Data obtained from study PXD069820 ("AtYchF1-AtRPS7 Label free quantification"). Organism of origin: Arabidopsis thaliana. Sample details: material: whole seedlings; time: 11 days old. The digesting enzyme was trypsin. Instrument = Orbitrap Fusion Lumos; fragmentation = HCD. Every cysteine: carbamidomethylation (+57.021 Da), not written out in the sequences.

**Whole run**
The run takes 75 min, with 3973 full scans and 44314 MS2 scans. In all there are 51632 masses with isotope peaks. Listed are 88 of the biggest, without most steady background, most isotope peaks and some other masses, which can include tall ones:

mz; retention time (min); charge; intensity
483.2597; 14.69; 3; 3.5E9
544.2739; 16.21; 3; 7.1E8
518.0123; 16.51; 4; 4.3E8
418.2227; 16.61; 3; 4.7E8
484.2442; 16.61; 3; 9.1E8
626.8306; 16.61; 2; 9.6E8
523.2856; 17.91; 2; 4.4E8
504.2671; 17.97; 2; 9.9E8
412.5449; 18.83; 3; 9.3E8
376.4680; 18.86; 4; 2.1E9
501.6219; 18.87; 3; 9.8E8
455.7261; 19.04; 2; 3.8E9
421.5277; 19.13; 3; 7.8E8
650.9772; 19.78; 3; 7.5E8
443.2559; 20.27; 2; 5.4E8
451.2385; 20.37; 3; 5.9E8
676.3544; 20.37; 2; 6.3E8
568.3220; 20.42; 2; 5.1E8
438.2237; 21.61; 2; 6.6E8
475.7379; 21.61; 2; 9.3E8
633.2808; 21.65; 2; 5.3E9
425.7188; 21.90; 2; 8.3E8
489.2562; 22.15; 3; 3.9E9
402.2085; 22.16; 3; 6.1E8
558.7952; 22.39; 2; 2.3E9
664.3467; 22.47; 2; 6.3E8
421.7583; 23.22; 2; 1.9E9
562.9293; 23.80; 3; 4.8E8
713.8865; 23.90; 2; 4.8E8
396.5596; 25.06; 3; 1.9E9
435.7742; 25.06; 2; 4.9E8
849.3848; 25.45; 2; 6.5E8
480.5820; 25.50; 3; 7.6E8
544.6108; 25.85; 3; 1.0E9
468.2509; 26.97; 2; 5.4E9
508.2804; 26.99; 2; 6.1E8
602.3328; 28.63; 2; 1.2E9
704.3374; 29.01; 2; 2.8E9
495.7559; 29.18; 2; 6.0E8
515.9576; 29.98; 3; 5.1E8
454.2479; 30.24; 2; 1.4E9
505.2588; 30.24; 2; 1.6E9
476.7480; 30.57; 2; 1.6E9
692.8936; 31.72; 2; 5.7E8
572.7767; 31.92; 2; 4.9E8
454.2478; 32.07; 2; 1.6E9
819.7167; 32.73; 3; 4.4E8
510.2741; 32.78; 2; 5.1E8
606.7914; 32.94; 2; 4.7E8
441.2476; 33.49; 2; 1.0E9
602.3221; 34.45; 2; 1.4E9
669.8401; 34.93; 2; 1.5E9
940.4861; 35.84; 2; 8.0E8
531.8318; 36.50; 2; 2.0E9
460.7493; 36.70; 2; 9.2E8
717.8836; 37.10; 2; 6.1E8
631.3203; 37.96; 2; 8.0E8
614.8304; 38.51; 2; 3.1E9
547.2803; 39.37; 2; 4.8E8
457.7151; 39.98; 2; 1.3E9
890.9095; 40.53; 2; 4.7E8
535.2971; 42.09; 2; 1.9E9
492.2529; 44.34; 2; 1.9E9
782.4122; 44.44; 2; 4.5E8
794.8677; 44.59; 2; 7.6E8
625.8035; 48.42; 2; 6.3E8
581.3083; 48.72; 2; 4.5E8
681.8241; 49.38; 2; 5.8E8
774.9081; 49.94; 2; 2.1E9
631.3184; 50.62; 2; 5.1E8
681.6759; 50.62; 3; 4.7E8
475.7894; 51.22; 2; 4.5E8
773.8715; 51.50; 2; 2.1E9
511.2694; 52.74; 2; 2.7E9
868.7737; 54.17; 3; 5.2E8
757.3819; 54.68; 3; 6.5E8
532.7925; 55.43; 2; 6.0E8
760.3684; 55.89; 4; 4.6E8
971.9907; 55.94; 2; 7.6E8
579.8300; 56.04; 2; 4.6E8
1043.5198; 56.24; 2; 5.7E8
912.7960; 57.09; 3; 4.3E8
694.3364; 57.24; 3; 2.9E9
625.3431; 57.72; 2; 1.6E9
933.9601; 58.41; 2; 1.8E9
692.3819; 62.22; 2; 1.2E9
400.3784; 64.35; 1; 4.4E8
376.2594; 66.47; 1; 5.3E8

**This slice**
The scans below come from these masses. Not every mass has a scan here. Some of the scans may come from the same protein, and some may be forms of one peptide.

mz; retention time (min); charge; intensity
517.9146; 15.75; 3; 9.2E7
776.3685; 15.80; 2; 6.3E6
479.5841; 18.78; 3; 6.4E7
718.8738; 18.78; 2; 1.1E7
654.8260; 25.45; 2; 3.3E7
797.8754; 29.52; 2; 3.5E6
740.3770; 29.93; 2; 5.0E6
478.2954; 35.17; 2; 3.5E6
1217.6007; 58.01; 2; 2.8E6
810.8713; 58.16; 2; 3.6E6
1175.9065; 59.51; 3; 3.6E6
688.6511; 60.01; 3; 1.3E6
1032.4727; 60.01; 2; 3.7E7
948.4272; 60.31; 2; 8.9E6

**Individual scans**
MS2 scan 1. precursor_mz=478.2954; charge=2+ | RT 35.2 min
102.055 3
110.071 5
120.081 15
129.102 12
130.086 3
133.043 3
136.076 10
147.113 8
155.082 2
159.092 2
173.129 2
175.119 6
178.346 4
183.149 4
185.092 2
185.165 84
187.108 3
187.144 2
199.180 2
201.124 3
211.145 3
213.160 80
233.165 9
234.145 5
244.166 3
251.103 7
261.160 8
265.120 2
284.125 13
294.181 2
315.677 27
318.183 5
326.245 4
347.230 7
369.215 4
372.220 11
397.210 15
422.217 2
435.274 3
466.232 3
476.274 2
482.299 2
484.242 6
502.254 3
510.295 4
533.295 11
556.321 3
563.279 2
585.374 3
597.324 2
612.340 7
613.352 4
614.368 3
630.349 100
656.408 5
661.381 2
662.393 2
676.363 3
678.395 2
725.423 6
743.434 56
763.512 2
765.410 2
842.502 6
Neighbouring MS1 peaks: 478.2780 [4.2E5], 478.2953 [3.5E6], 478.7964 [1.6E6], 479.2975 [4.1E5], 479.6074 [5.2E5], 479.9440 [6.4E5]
Putative peptide: LVLPGELSK
ID confidence: secure, 99%
Peak assignments:
- 630.349: y6
- 185.165: a2
- 213.160: b2
- 743.434: y7
- 315.677: y6^2
- 397.210: int LPGE
- 284.125: int PGE
- 129.102: y1-H2O
- 533.295: y5
- 372.220: y7^2
- 147.113: y1
- 347.230: y3
- 612.340: y6-H2O
- 842.502: y8
- 725.423: y7-H2O
- 484.242: int PGELS
- 234.145: y2
- 326.245: b3
- 183.149: int LP-CO
- 102.055: E immonium
- 201.124: int LS
- 130.086: y1-NH3
- 211.145: int LP
- 173.129: int LS-CO
- 155.082: int PG
- 476.274: y4

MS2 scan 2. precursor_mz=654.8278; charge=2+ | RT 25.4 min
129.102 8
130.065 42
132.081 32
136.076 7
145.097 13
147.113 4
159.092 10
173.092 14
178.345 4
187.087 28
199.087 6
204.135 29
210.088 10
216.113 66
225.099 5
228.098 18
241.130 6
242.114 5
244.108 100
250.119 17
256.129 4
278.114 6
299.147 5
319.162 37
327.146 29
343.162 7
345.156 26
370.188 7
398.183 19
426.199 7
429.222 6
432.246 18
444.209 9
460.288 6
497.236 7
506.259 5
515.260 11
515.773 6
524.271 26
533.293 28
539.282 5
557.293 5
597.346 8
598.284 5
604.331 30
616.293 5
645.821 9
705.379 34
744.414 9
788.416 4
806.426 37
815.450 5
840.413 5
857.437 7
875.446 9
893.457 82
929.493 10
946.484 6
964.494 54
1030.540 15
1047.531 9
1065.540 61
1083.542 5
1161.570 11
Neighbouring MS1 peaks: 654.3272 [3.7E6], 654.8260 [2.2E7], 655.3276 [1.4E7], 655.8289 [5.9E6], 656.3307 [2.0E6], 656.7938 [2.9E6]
Putative peptide: GWTASTTATIDGK
ID confidence: secure, 99%
Peak assignments:
- 244.108: b2
- 893.457: y9
- 216.113: a2
- 1065.540: y11
- 964.494: y10
- 806.426: y8
- 319.162: y3
- 705.379: y7
- 604.331: y6
- 327.146: b3-H2O
- 204.135: y2
- 533.293: y5
- 345.156: b3
- 524.271: y11-H2O^2
- 398.183: b4-H2O
- 432.246: y4
- 173.092: int TA
- 145.097: int TA-CO
- 159.092: W immonium
- 645.821: parent-H2O^2
- 875.446: y9-H2O
- 1047.531: y11-H2O
- 129.102: y1-H2O
- 946.484: y10-H2O
- 147.113: y1
- 788.416: y8-H2O
Probably mixed in: NYTNAFHALTR [z=2] - b2 278.114, y4 460.288, y5 597.346, y6 744.414, y7 815.450, y8 929.493, y9 1030.540

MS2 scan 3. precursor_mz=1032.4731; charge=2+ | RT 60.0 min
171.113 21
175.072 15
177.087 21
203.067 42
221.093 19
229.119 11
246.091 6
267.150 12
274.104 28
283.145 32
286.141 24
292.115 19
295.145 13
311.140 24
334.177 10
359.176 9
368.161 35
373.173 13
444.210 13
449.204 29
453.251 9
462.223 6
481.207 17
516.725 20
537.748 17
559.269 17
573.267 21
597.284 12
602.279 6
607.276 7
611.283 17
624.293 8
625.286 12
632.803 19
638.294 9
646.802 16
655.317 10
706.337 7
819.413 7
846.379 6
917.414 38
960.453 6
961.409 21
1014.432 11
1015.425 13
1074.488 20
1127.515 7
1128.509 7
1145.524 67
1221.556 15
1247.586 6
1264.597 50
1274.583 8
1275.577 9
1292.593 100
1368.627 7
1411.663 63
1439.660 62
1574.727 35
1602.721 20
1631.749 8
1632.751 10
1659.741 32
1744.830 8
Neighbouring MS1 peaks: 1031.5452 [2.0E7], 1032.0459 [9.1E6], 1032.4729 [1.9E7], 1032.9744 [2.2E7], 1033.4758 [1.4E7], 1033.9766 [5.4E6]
Putative peptide: APTNDRFDDLFFYGIDSA
ID confidence: secure, 99%
Peak assignments:
- 1292.593: b11
- 1145.524: b10
- 1411.663: a12
- 1439.660: b12
- 1264.597: a11
- 203.067: int DS
- 917.414: b8
- 1574.727: a13
- 368.161: int FYG
- 1659.741: b14
- 283.145: int FY-CO
- 449.204: int YGID
- 274.104: y3-H2O
- 311.140: int FY
- 286.141: int GID
- 177.087: y2
- 171.113: int GI
- 573.267: b10^2
- 516.725: b9^2
- 1602.721: b13
- 221.093: int YG
- 292.115: y3
- 481.207: b5-H2O
- 646.802: b11^2
- 175.072: int DS-CO
- 373.173: int GIDS
- 295.145: int FF
- 444.210: y5-H2O
- 625.286: y6
- 267.150: int FF-CO
- 229.119: int DL
- 1014.432: b9-H2O
- 334.177: int YGI
- 1632.751: a14 M+1
- 655.317: b6
- 1275.577: b11-NH3
- 638.294: b6-NH3
- 1631.749: a14
- 1274.583: b11-H2O
- 1128.509: b10-NH3
- 1127.515: b10-H2O
- 607.276: y6-H2O
- 462.223: y5

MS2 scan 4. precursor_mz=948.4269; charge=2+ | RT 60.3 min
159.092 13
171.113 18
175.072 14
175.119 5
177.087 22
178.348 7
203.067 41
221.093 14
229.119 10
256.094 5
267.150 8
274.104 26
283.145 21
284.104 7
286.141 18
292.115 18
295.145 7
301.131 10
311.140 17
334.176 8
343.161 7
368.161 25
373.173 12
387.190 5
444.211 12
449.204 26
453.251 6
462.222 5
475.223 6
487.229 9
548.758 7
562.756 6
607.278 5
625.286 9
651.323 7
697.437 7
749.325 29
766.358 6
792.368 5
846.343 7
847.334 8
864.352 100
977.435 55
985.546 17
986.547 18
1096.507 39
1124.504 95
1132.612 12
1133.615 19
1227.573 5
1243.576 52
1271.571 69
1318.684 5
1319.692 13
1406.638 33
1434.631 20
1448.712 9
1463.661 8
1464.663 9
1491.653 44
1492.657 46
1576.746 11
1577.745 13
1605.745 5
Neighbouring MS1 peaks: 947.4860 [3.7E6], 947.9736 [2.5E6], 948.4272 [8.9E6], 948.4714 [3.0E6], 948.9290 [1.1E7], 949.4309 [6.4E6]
Against scan 3, this peptide measures about 168.09 Da lighter. Recurring here: that scan's y2, y3, y5 and y6. Shifted by that mass, divided by the ion's charge: scan 3's b6 to 487.229 (b4 here), b8 to 749.325 (b6 here), b10 to 977.435 (b8 here), b11 to 1124.504 (b9 here), b11^2 to 562.756 (b9^2 here).
Putative peptide: TNDRFDDLFFYGIDSA
ID confidence: secure, 99%
Peak assignments:
- 864.352: b7
- 1124.504: b9
- 1271.571: b10
- 977.435: b8
- 1243.576: a10
- 1492.657: b12 M+1
- 1491.653: b12
- 203.067: int DS
- 1096.507: a9
- 1406.638: a11
- 749.325: b6
- 274.104: y3-H2O
- 449.204: int YGID
- 368.161: int FYG
- 177.087: y2
- 283.145: int FY-CO
- 1434.631: b11
- 286.141: int GID
- 292.115: y3
- 171.113: int GI
- 311.140: int FY
- 175.072: int DS-CO
- 221.093: int YG
- 373.173: int GIDS
- 444.211: y5-H2O
- 229.119: int DL
- 487.229: b4
- 1464.663: a12 M+1
- 625.286: y6
- 267.150: int FF-CO
- 1463.661: a12
- 847.334: b7-NH3
- 334.176: int YGI
- 846.343: b7-H2O
- 295.145: int FF
- 562.756: b9^2
- 607.278: y6-H2O
- 462.222: y5
- 387.190: y4-H2O

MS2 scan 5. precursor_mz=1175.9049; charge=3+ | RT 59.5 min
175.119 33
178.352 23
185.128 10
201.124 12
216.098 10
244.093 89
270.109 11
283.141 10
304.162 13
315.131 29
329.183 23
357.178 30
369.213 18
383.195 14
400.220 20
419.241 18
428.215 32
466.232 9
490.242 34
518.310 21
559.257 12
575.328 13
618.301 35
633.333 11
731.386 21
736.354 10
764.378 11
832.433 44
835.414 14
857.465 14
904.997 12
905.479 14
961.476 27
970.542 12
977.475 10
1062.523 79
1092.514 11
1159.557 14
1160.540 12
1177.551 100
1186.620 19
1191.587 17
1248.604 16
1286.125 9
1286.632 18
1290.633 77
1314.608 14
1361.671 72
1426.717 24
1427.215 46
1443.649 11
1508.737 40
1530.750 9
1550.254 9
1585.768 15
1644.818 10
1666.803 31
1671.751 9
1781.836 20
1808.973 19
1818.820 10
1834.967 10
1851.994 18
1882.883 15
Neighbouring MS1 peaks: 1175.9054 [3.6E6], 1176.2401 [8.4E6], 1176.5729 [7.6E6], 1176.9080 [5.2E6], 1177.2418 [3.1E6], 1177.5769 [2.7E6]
Putative peptide: GGEIAMDPLAHVGPGQLTDGTFALDTETLQWER
ID confidence: secure, 99%
Peak assignments:
- 1177.551: y9
- 244.093: b3
- 1062.523: y8
- 1290.633: y10
- 1361.671: y11
- 1427.215: y26^2 M+1
- 832.433: y6
- 1508.737: y12
- 618.301: y4
- 490.242: y3
- 175.119: y1
- 428.215: b5
- 1666.803: y14
- 357.178: b4
- 961.476: y7
- 1426.717: y26^2
- 329.183: a4
- 518.310: int PLAHV
- 731.386: y5
- 400.220: a5
- 1781.836: y15
- 1286.632: y23^2 M+1
- 419.241: int PLAH
- 1191.587: b12
- 1248.604: b13
- 1882.883: y16
- 575.328: int PLAHVG
- 304.162: y2
- 559.257: b6
- 1092.514: b11
- 216.098: a3
- 185.128: int IA
- 283.141: int PGQ
- 1530.750: b16
- 1286.125: y23^2

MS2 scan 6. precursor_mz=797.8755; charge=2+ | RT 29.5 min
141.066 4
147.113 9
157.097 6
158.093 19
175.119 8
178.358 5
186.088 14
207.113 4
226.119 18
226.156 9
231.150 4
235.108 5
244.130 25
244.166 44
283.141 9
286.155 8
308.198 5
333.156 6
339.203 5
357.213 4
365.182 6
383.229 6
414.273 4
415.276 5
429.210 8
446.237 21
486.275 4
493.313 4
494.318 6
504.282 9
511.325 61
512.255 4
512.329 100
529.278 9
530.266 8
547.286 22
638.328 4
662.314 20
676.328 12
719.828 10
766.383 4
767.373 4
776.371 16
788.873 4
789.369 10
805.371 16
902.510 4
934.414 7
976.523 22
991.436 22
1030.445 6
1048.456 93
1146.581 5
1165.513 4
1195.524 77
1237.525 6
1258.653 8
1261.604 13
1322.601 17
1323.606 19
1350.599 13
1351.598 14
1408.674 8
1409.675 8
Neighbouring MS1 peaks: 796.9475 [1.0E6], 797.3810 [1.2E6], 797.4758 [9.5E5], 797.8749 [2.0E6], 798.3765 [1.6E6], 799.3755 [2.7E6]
Putative peptide: [Carbamyl]-LDKFGGEEETPSSR
ID confidence: probable, 90%
Peak assignments:
- 1048.456: b9
- 1195.524: y11
- 244.130: a2
- 991.436: y9
- 547.286: b4
- 446.237: y4
- 662.314: y12^2
- 158.093: y1-NH3
- 805.371: y7
- 676.328: y6
- 719.828: y13^2
- 529.278: b4-H2O
- 530.266: b4-NH3
- 175.119: y1
- 429.210: y4-NH3
- 934.414: y8
- 1030.445: b9-H2O
- 157.097: b1
- 788.873: parent-H2O^2

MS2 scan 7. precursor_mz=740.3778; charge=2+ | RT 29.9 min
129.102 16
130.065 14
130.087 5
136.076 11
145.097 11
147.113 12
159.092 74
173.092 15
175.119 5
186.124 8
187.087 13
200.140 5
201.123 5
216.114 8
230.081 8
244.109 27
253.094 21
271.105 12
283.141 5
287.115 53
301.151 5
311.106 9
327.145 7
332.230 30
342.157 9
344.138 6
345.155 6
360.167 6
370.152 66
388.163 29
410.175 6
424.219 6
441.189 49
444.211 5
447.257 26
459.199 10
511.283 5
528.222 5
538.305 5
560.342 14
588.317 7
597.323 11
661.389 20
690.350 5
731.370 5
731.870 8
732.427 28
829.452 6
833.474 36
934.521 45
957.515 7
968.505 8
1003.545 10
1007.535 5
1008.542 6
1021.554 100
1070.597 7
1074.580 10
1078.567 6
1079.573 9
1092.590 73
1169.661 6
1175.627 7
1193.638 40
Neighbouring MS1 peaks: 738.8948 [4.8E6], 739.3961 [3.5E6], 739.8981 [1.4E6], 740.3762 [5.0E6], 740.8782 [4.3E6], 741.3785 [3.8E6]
Putative peptide: [Carbamyl]-GWTASTTATIDGKK
ID confidence: favoured, 80%
Peak assignments:
- 1021.554: y10
- 159.092: W immonium
- 1092.590: y11
- 370.152: b3-H2O
- 287.115: b2
- 441.189: b4-H2O
- 934.521: y9
- 1193.638: y12
- 833.474: y8
- 332.230: y3
- 388.163: b3
- 732.427: y7
- 447.257: y4
- 661.389: y6
- 129.102: y1-H2O
- 173.092: int TA
- 560.342: y5
- 147.113: y1
- 597.323: y12^2
- 145.097: int TA-CO
- 459.199: b4
- 1003.545: y10-H2O
- 1074.580: y11-H2O
- 186.124: int GK
- 731.870: parent-NH3^2
- 1175.627: y12-H2O
- 588.317: y12-H2O^2
- 360.167: a3
- 528.222: b5-H2O
- 130.087: y1-NH3
- 301.151: int DGK
- 511.283: y10^2
- 731.370: parent-H2O^2

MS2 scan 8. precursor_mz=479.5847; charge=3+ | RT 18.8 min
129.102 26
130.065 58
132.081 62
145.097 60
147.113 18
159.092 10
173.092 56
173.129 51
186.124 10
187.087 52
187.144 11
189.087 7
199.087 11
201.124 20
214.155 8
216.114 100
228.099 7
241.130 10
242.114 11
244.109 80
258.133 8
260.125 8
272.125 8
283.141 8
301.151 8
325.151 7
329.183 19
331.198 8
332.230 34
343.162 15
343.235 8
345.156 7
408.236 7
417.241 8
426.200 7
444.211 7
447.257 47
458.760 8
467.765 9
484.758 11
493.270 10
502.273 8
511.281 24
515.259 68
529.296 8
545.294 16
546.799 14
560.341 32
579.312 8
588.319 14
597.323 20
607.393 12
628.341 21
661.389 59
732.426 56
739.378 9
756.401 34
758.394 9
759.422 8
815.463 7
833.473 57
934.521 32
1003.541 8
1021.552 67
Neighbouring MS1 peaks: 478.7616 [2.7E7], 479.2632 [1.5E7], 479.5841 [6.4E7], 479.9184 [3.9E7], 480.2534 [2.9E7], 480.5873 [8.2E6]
Relative to scan 2, the neutral mass is about 128.09 Da heavier. Shared peaks include that scan's b2, b3 and y1. Moved by the same mass: that scan's y2 to 332.230 (y3 here), y3 to 447.257 (y4 here), y4 to 560.341 (y5 here), y5 to 661.389 (y6 here), y6 to 732.426 (y7 here).
Putative peptide: GWTASTTATIDGKK
ID confidence: secure, 99%
Peak assignments:
- 216.114: a2
- 244.109: b2
- 1021.552: y10
- 145.097: int TA-CO
- 661.389: y6
- 833.473: y8
- 732.426: y7
- 173.092: int TA
- 447.257: y4
- 332.230: y3
- 560.341: y5
- 934.521: y9
- 129.102: y1-H2O
- 511.281: y10^2
- 597.323: y12^2
- 147.113: y1
- 588.319: y12-H2O^2
- 546.799: y11^2
- 242.114: int TAS-H2O
- 159.092: W immonium
- 186.124: int GK
- 467.765: y9^2
- 301.151: int DGK
- 417.241: y8^2
- 458.760: y9-H2O^2
- 1003.541: y10-H2O
- 502.273: y10-H2O^2
- 331.198: y6^2
- 260.125: int TAS
- 189.087: int ST
- 408.236: y8-H2O^2
- 345.156: b3
- 815.463: y8-H2O

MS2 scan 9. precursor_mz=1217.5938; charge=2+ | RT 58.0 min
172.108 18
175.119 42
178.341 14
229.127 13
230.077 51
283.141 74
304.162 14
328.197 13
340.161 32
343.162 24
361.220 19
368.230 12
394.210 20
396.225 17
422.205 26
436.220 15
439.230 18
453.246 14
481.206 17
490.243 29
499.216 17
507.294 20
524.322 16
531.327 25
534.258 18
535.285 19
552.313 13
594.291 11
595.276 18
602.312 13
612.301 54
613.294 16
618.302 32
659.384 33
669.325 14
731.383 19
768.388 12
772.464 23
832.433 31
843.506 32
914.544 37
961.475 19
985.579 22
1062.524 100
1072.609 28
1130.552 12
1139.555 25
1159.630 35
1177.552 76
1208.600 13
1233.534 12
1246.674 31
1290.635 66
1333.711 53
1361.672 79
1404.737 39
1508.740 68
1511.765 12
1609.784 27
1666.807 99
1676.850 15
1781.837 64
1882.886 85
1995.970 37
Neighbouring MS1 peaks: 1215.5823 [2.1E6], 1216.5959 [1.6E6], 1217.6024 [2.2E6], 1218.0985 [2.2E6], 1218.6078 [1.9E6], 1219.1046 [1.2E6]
Compared with scan 5, the neutral mass is about 1091.52 Da lighter. Recurring here: scan 5's y8, y9, y10, y11, y12, y14, y15 and y16. Shifted by that mass: scan 5's b16 to 439.230 (b5 here).
Putative peptide: VGPGQLTDGTFALDTETLQWER
ID confidence: secure, 99%
Peak assignments:
- 1062.524: y8
- 1666.807: y14
- 1882.886: y16
- 1361.672: y11
- 1177.552: y9
- 283.141: int PGQ
- 1508.740: y12
- 1290.635: y10
- 1781.837: y15
- 612.301: int PGQLTD
- 175.119: y1
- 1995.970: y17
- 340.161: int GPGQ
- 618.302: y4
- 832.433: y6
- 490.243: y3
- 1609.784: y13
- 422.205: b5-NH3
- 1139.555: y20^2
- 731.383: y5
- 961.475: y7
- 535.285: b6-NH3
- 439.230: b5
- 396.225: int PGQL
- 524.322: a6
- 304.162: y2
- 552.313: b6
- 1208.600: parent-H2O^2
- 768.388: b8
- 1130.552: y20-H2O^2

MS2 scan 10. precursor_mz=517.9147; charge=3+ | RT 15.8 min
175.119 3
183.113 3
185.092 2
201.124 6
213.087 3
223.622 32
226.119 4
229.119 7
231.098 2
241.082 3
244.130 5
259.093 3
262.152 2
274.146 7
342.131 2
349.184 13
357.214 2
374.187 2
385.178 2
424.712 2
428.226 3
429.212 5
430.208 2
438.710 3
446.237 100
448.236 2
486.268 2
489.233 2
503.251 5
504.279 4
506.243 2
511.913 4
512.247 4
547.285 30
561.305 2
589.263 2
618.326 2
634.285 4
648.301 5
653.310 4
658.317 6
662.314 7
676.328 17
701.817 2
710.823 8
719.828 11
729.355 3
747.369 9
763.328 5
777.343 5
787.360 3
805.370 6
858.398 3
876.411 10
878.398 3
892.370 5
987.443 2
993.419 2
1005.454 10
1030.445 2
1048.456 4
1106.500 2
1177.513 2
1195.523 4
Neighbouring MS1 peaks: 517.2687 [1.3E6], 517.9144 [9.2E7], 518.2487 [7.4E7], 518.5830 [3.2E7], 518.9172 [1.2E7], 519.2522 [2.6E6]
Relative to scan 6, the neutral mass is about 43.01 Da lighter. The peaks in common include scan 6's y1, y4, y6, y7, y11, y12^2 and y13^2. Moved by the same mass: scan 6's b4 to 504.279, b9 to 1005.454.
Putative peptide: LDKFGGEEETPSSR
ID confidence: secure, 99%
Peak assignments:
- 446.237: y4
- 223.622: y4^2
- 547.285: y5
- 676.328: y6
- 349.184: y3
- 719.828: y13^2
- 876.411: b8
- 1005.454: b9
- 747.369: b7
- 710.823: y13-H2O^2
- 662.314: y12^2
- 274.146: y5^2
- 229.119: b2
- 658.317: y6-H2O
- 201.124: a2
- 805.370: y7
- 244.130: b4-NH3^2
- 429.212: y4-NH3
- 1048.456: y10
- 653.310: y12-H2O^2
- 504.279: b4
- 512.247: parent-H2O^3 M+1
- 1195.523: y11
- 511.913: parent-H2O^3
- 438.710: b8^2
- 428.226: y4-H2O
- 175.119: y1
- 787.360: y7-H2O
- 259.093: int EE
- 858.398: b8-H2O
- 241.082: int EE-H2O
- 213.087: int ET-H2O
- 729.355: b7-H2O
- 262.152: y2
- 231.098: int ET
- 1030.445: y10-H2O
- 987.443: b9-H2O
- 185.092: int PS
- 357.214: b3
- 618.326: b6
- 374.187: b7^2
- 1106.500: b10
- 561.305: b5
- 589.263: y11-H2O^2
- 1177.513: y11-H2O
- 486.268: b4-H2O

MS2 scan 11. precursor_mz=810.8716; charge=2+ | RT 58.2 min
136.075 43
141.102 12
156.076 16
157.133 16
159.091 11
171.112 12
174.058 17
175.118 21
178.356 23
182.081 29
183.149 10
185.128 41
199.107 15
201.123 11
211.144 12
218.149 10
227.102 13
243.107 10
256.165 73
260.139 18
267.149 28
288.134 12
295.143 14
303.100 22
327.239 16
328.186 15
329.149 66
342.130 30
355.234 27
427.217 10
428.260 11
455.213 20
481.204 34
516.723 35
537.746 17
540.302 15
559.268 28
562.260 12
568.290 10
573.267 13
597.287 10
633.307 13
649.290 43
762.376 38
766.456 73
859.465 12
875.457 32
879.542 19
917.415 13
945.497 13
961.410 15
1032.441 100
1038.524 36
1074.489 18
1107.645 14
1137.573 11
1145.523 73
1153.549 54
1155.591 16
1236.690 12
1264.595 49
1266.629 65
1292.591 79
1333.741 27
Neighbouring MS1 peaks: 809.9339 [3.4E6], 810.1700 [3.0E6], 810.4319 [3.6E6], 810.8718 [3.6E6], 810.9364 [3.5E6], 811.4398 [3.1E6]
Relative to scan 3, this peptide measures about 443.20 Da lighter. The peaks in common include scan 3's b8, b9^2, b10, b10^2 and b11. Shifted by that mass: scan 3's y6 to 182.081 (y1 here).
Putative peptide: APTNDRFDDLFFY
ID confidence: favoured, 70%
Peak assignments:
- 1032.441: b9
- 1292.591: b11
- 1145.523: b10
- 329.149: y2
- 1264.595: a11
- 136.075: Y immonium
- 516.723: b9^2
- 481.204: b5-H2O
- 182.081: y1
- 917.415: b8
- 573.267: b10^2
- 141.102: a2

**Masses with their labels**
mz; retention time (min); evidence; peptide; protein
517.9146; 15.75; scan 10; LDKFGGEEETPSSR; NSP1 (or a close relative)
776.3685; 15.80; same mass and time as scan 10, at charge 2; LDKFGGEEETPSSR; NSP1 (or a close relative)
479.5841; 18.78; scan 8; GWTASTTATIDGKK; NSP1
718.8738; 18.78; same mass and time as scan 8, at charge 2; GWTASTTATIDGKK; NSP1
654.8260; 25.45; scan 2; GWTASTTATIDGK; NSP1
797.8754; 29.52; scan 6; [Carbamyl]-LDKFGGEEETPSSR; NSP1 (or a close relative)
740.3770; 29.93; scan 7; [Carbamyl]-GWTASTTATIDGKK (uncertain); NSP1, if the peptide is right
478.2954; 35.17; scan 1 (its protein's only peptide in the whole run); LVLPGELSK; At3g53650 (rests on one peptide)
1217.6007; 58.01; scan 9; VGPGQLTDGTFALDTETLQWER; NSP1 (or a close relative)
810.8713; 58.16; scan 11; APTNDRFDDLFFY (uncertain); NSP1 (or a close relative), if the peptide is right
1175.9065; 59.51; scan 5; GGEIAMDPLAHVGPGQLTDGTFALDTETLQWER; NSP1 (or a close relative)
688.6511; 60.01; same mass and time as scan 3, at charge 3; APTNDRFDDLFFYGIDSA; NSP1 (or a close relative)
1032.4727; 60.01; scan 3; APTNDRFDDLFFYGIDSA; NSP1 (or a close relative)
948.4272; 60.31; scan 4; TNDRFDDLFFYGIDSA; NSP1 (or a close relative)

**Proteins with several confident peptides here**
- Scans 2, 3, 4, 5, 6, 8, 9 and 10: 7 peptides of Thiohydroximate-O-sulfate sulfur/sulfate-lyase (nitrile-forming) NSP1 (NSP1, Q9SDM9). These scans cover residues 384-444 and 453-470 of its 470 residues. 5 of the peptides could also come from a close relative. Scans 7 and 11 may belong here too.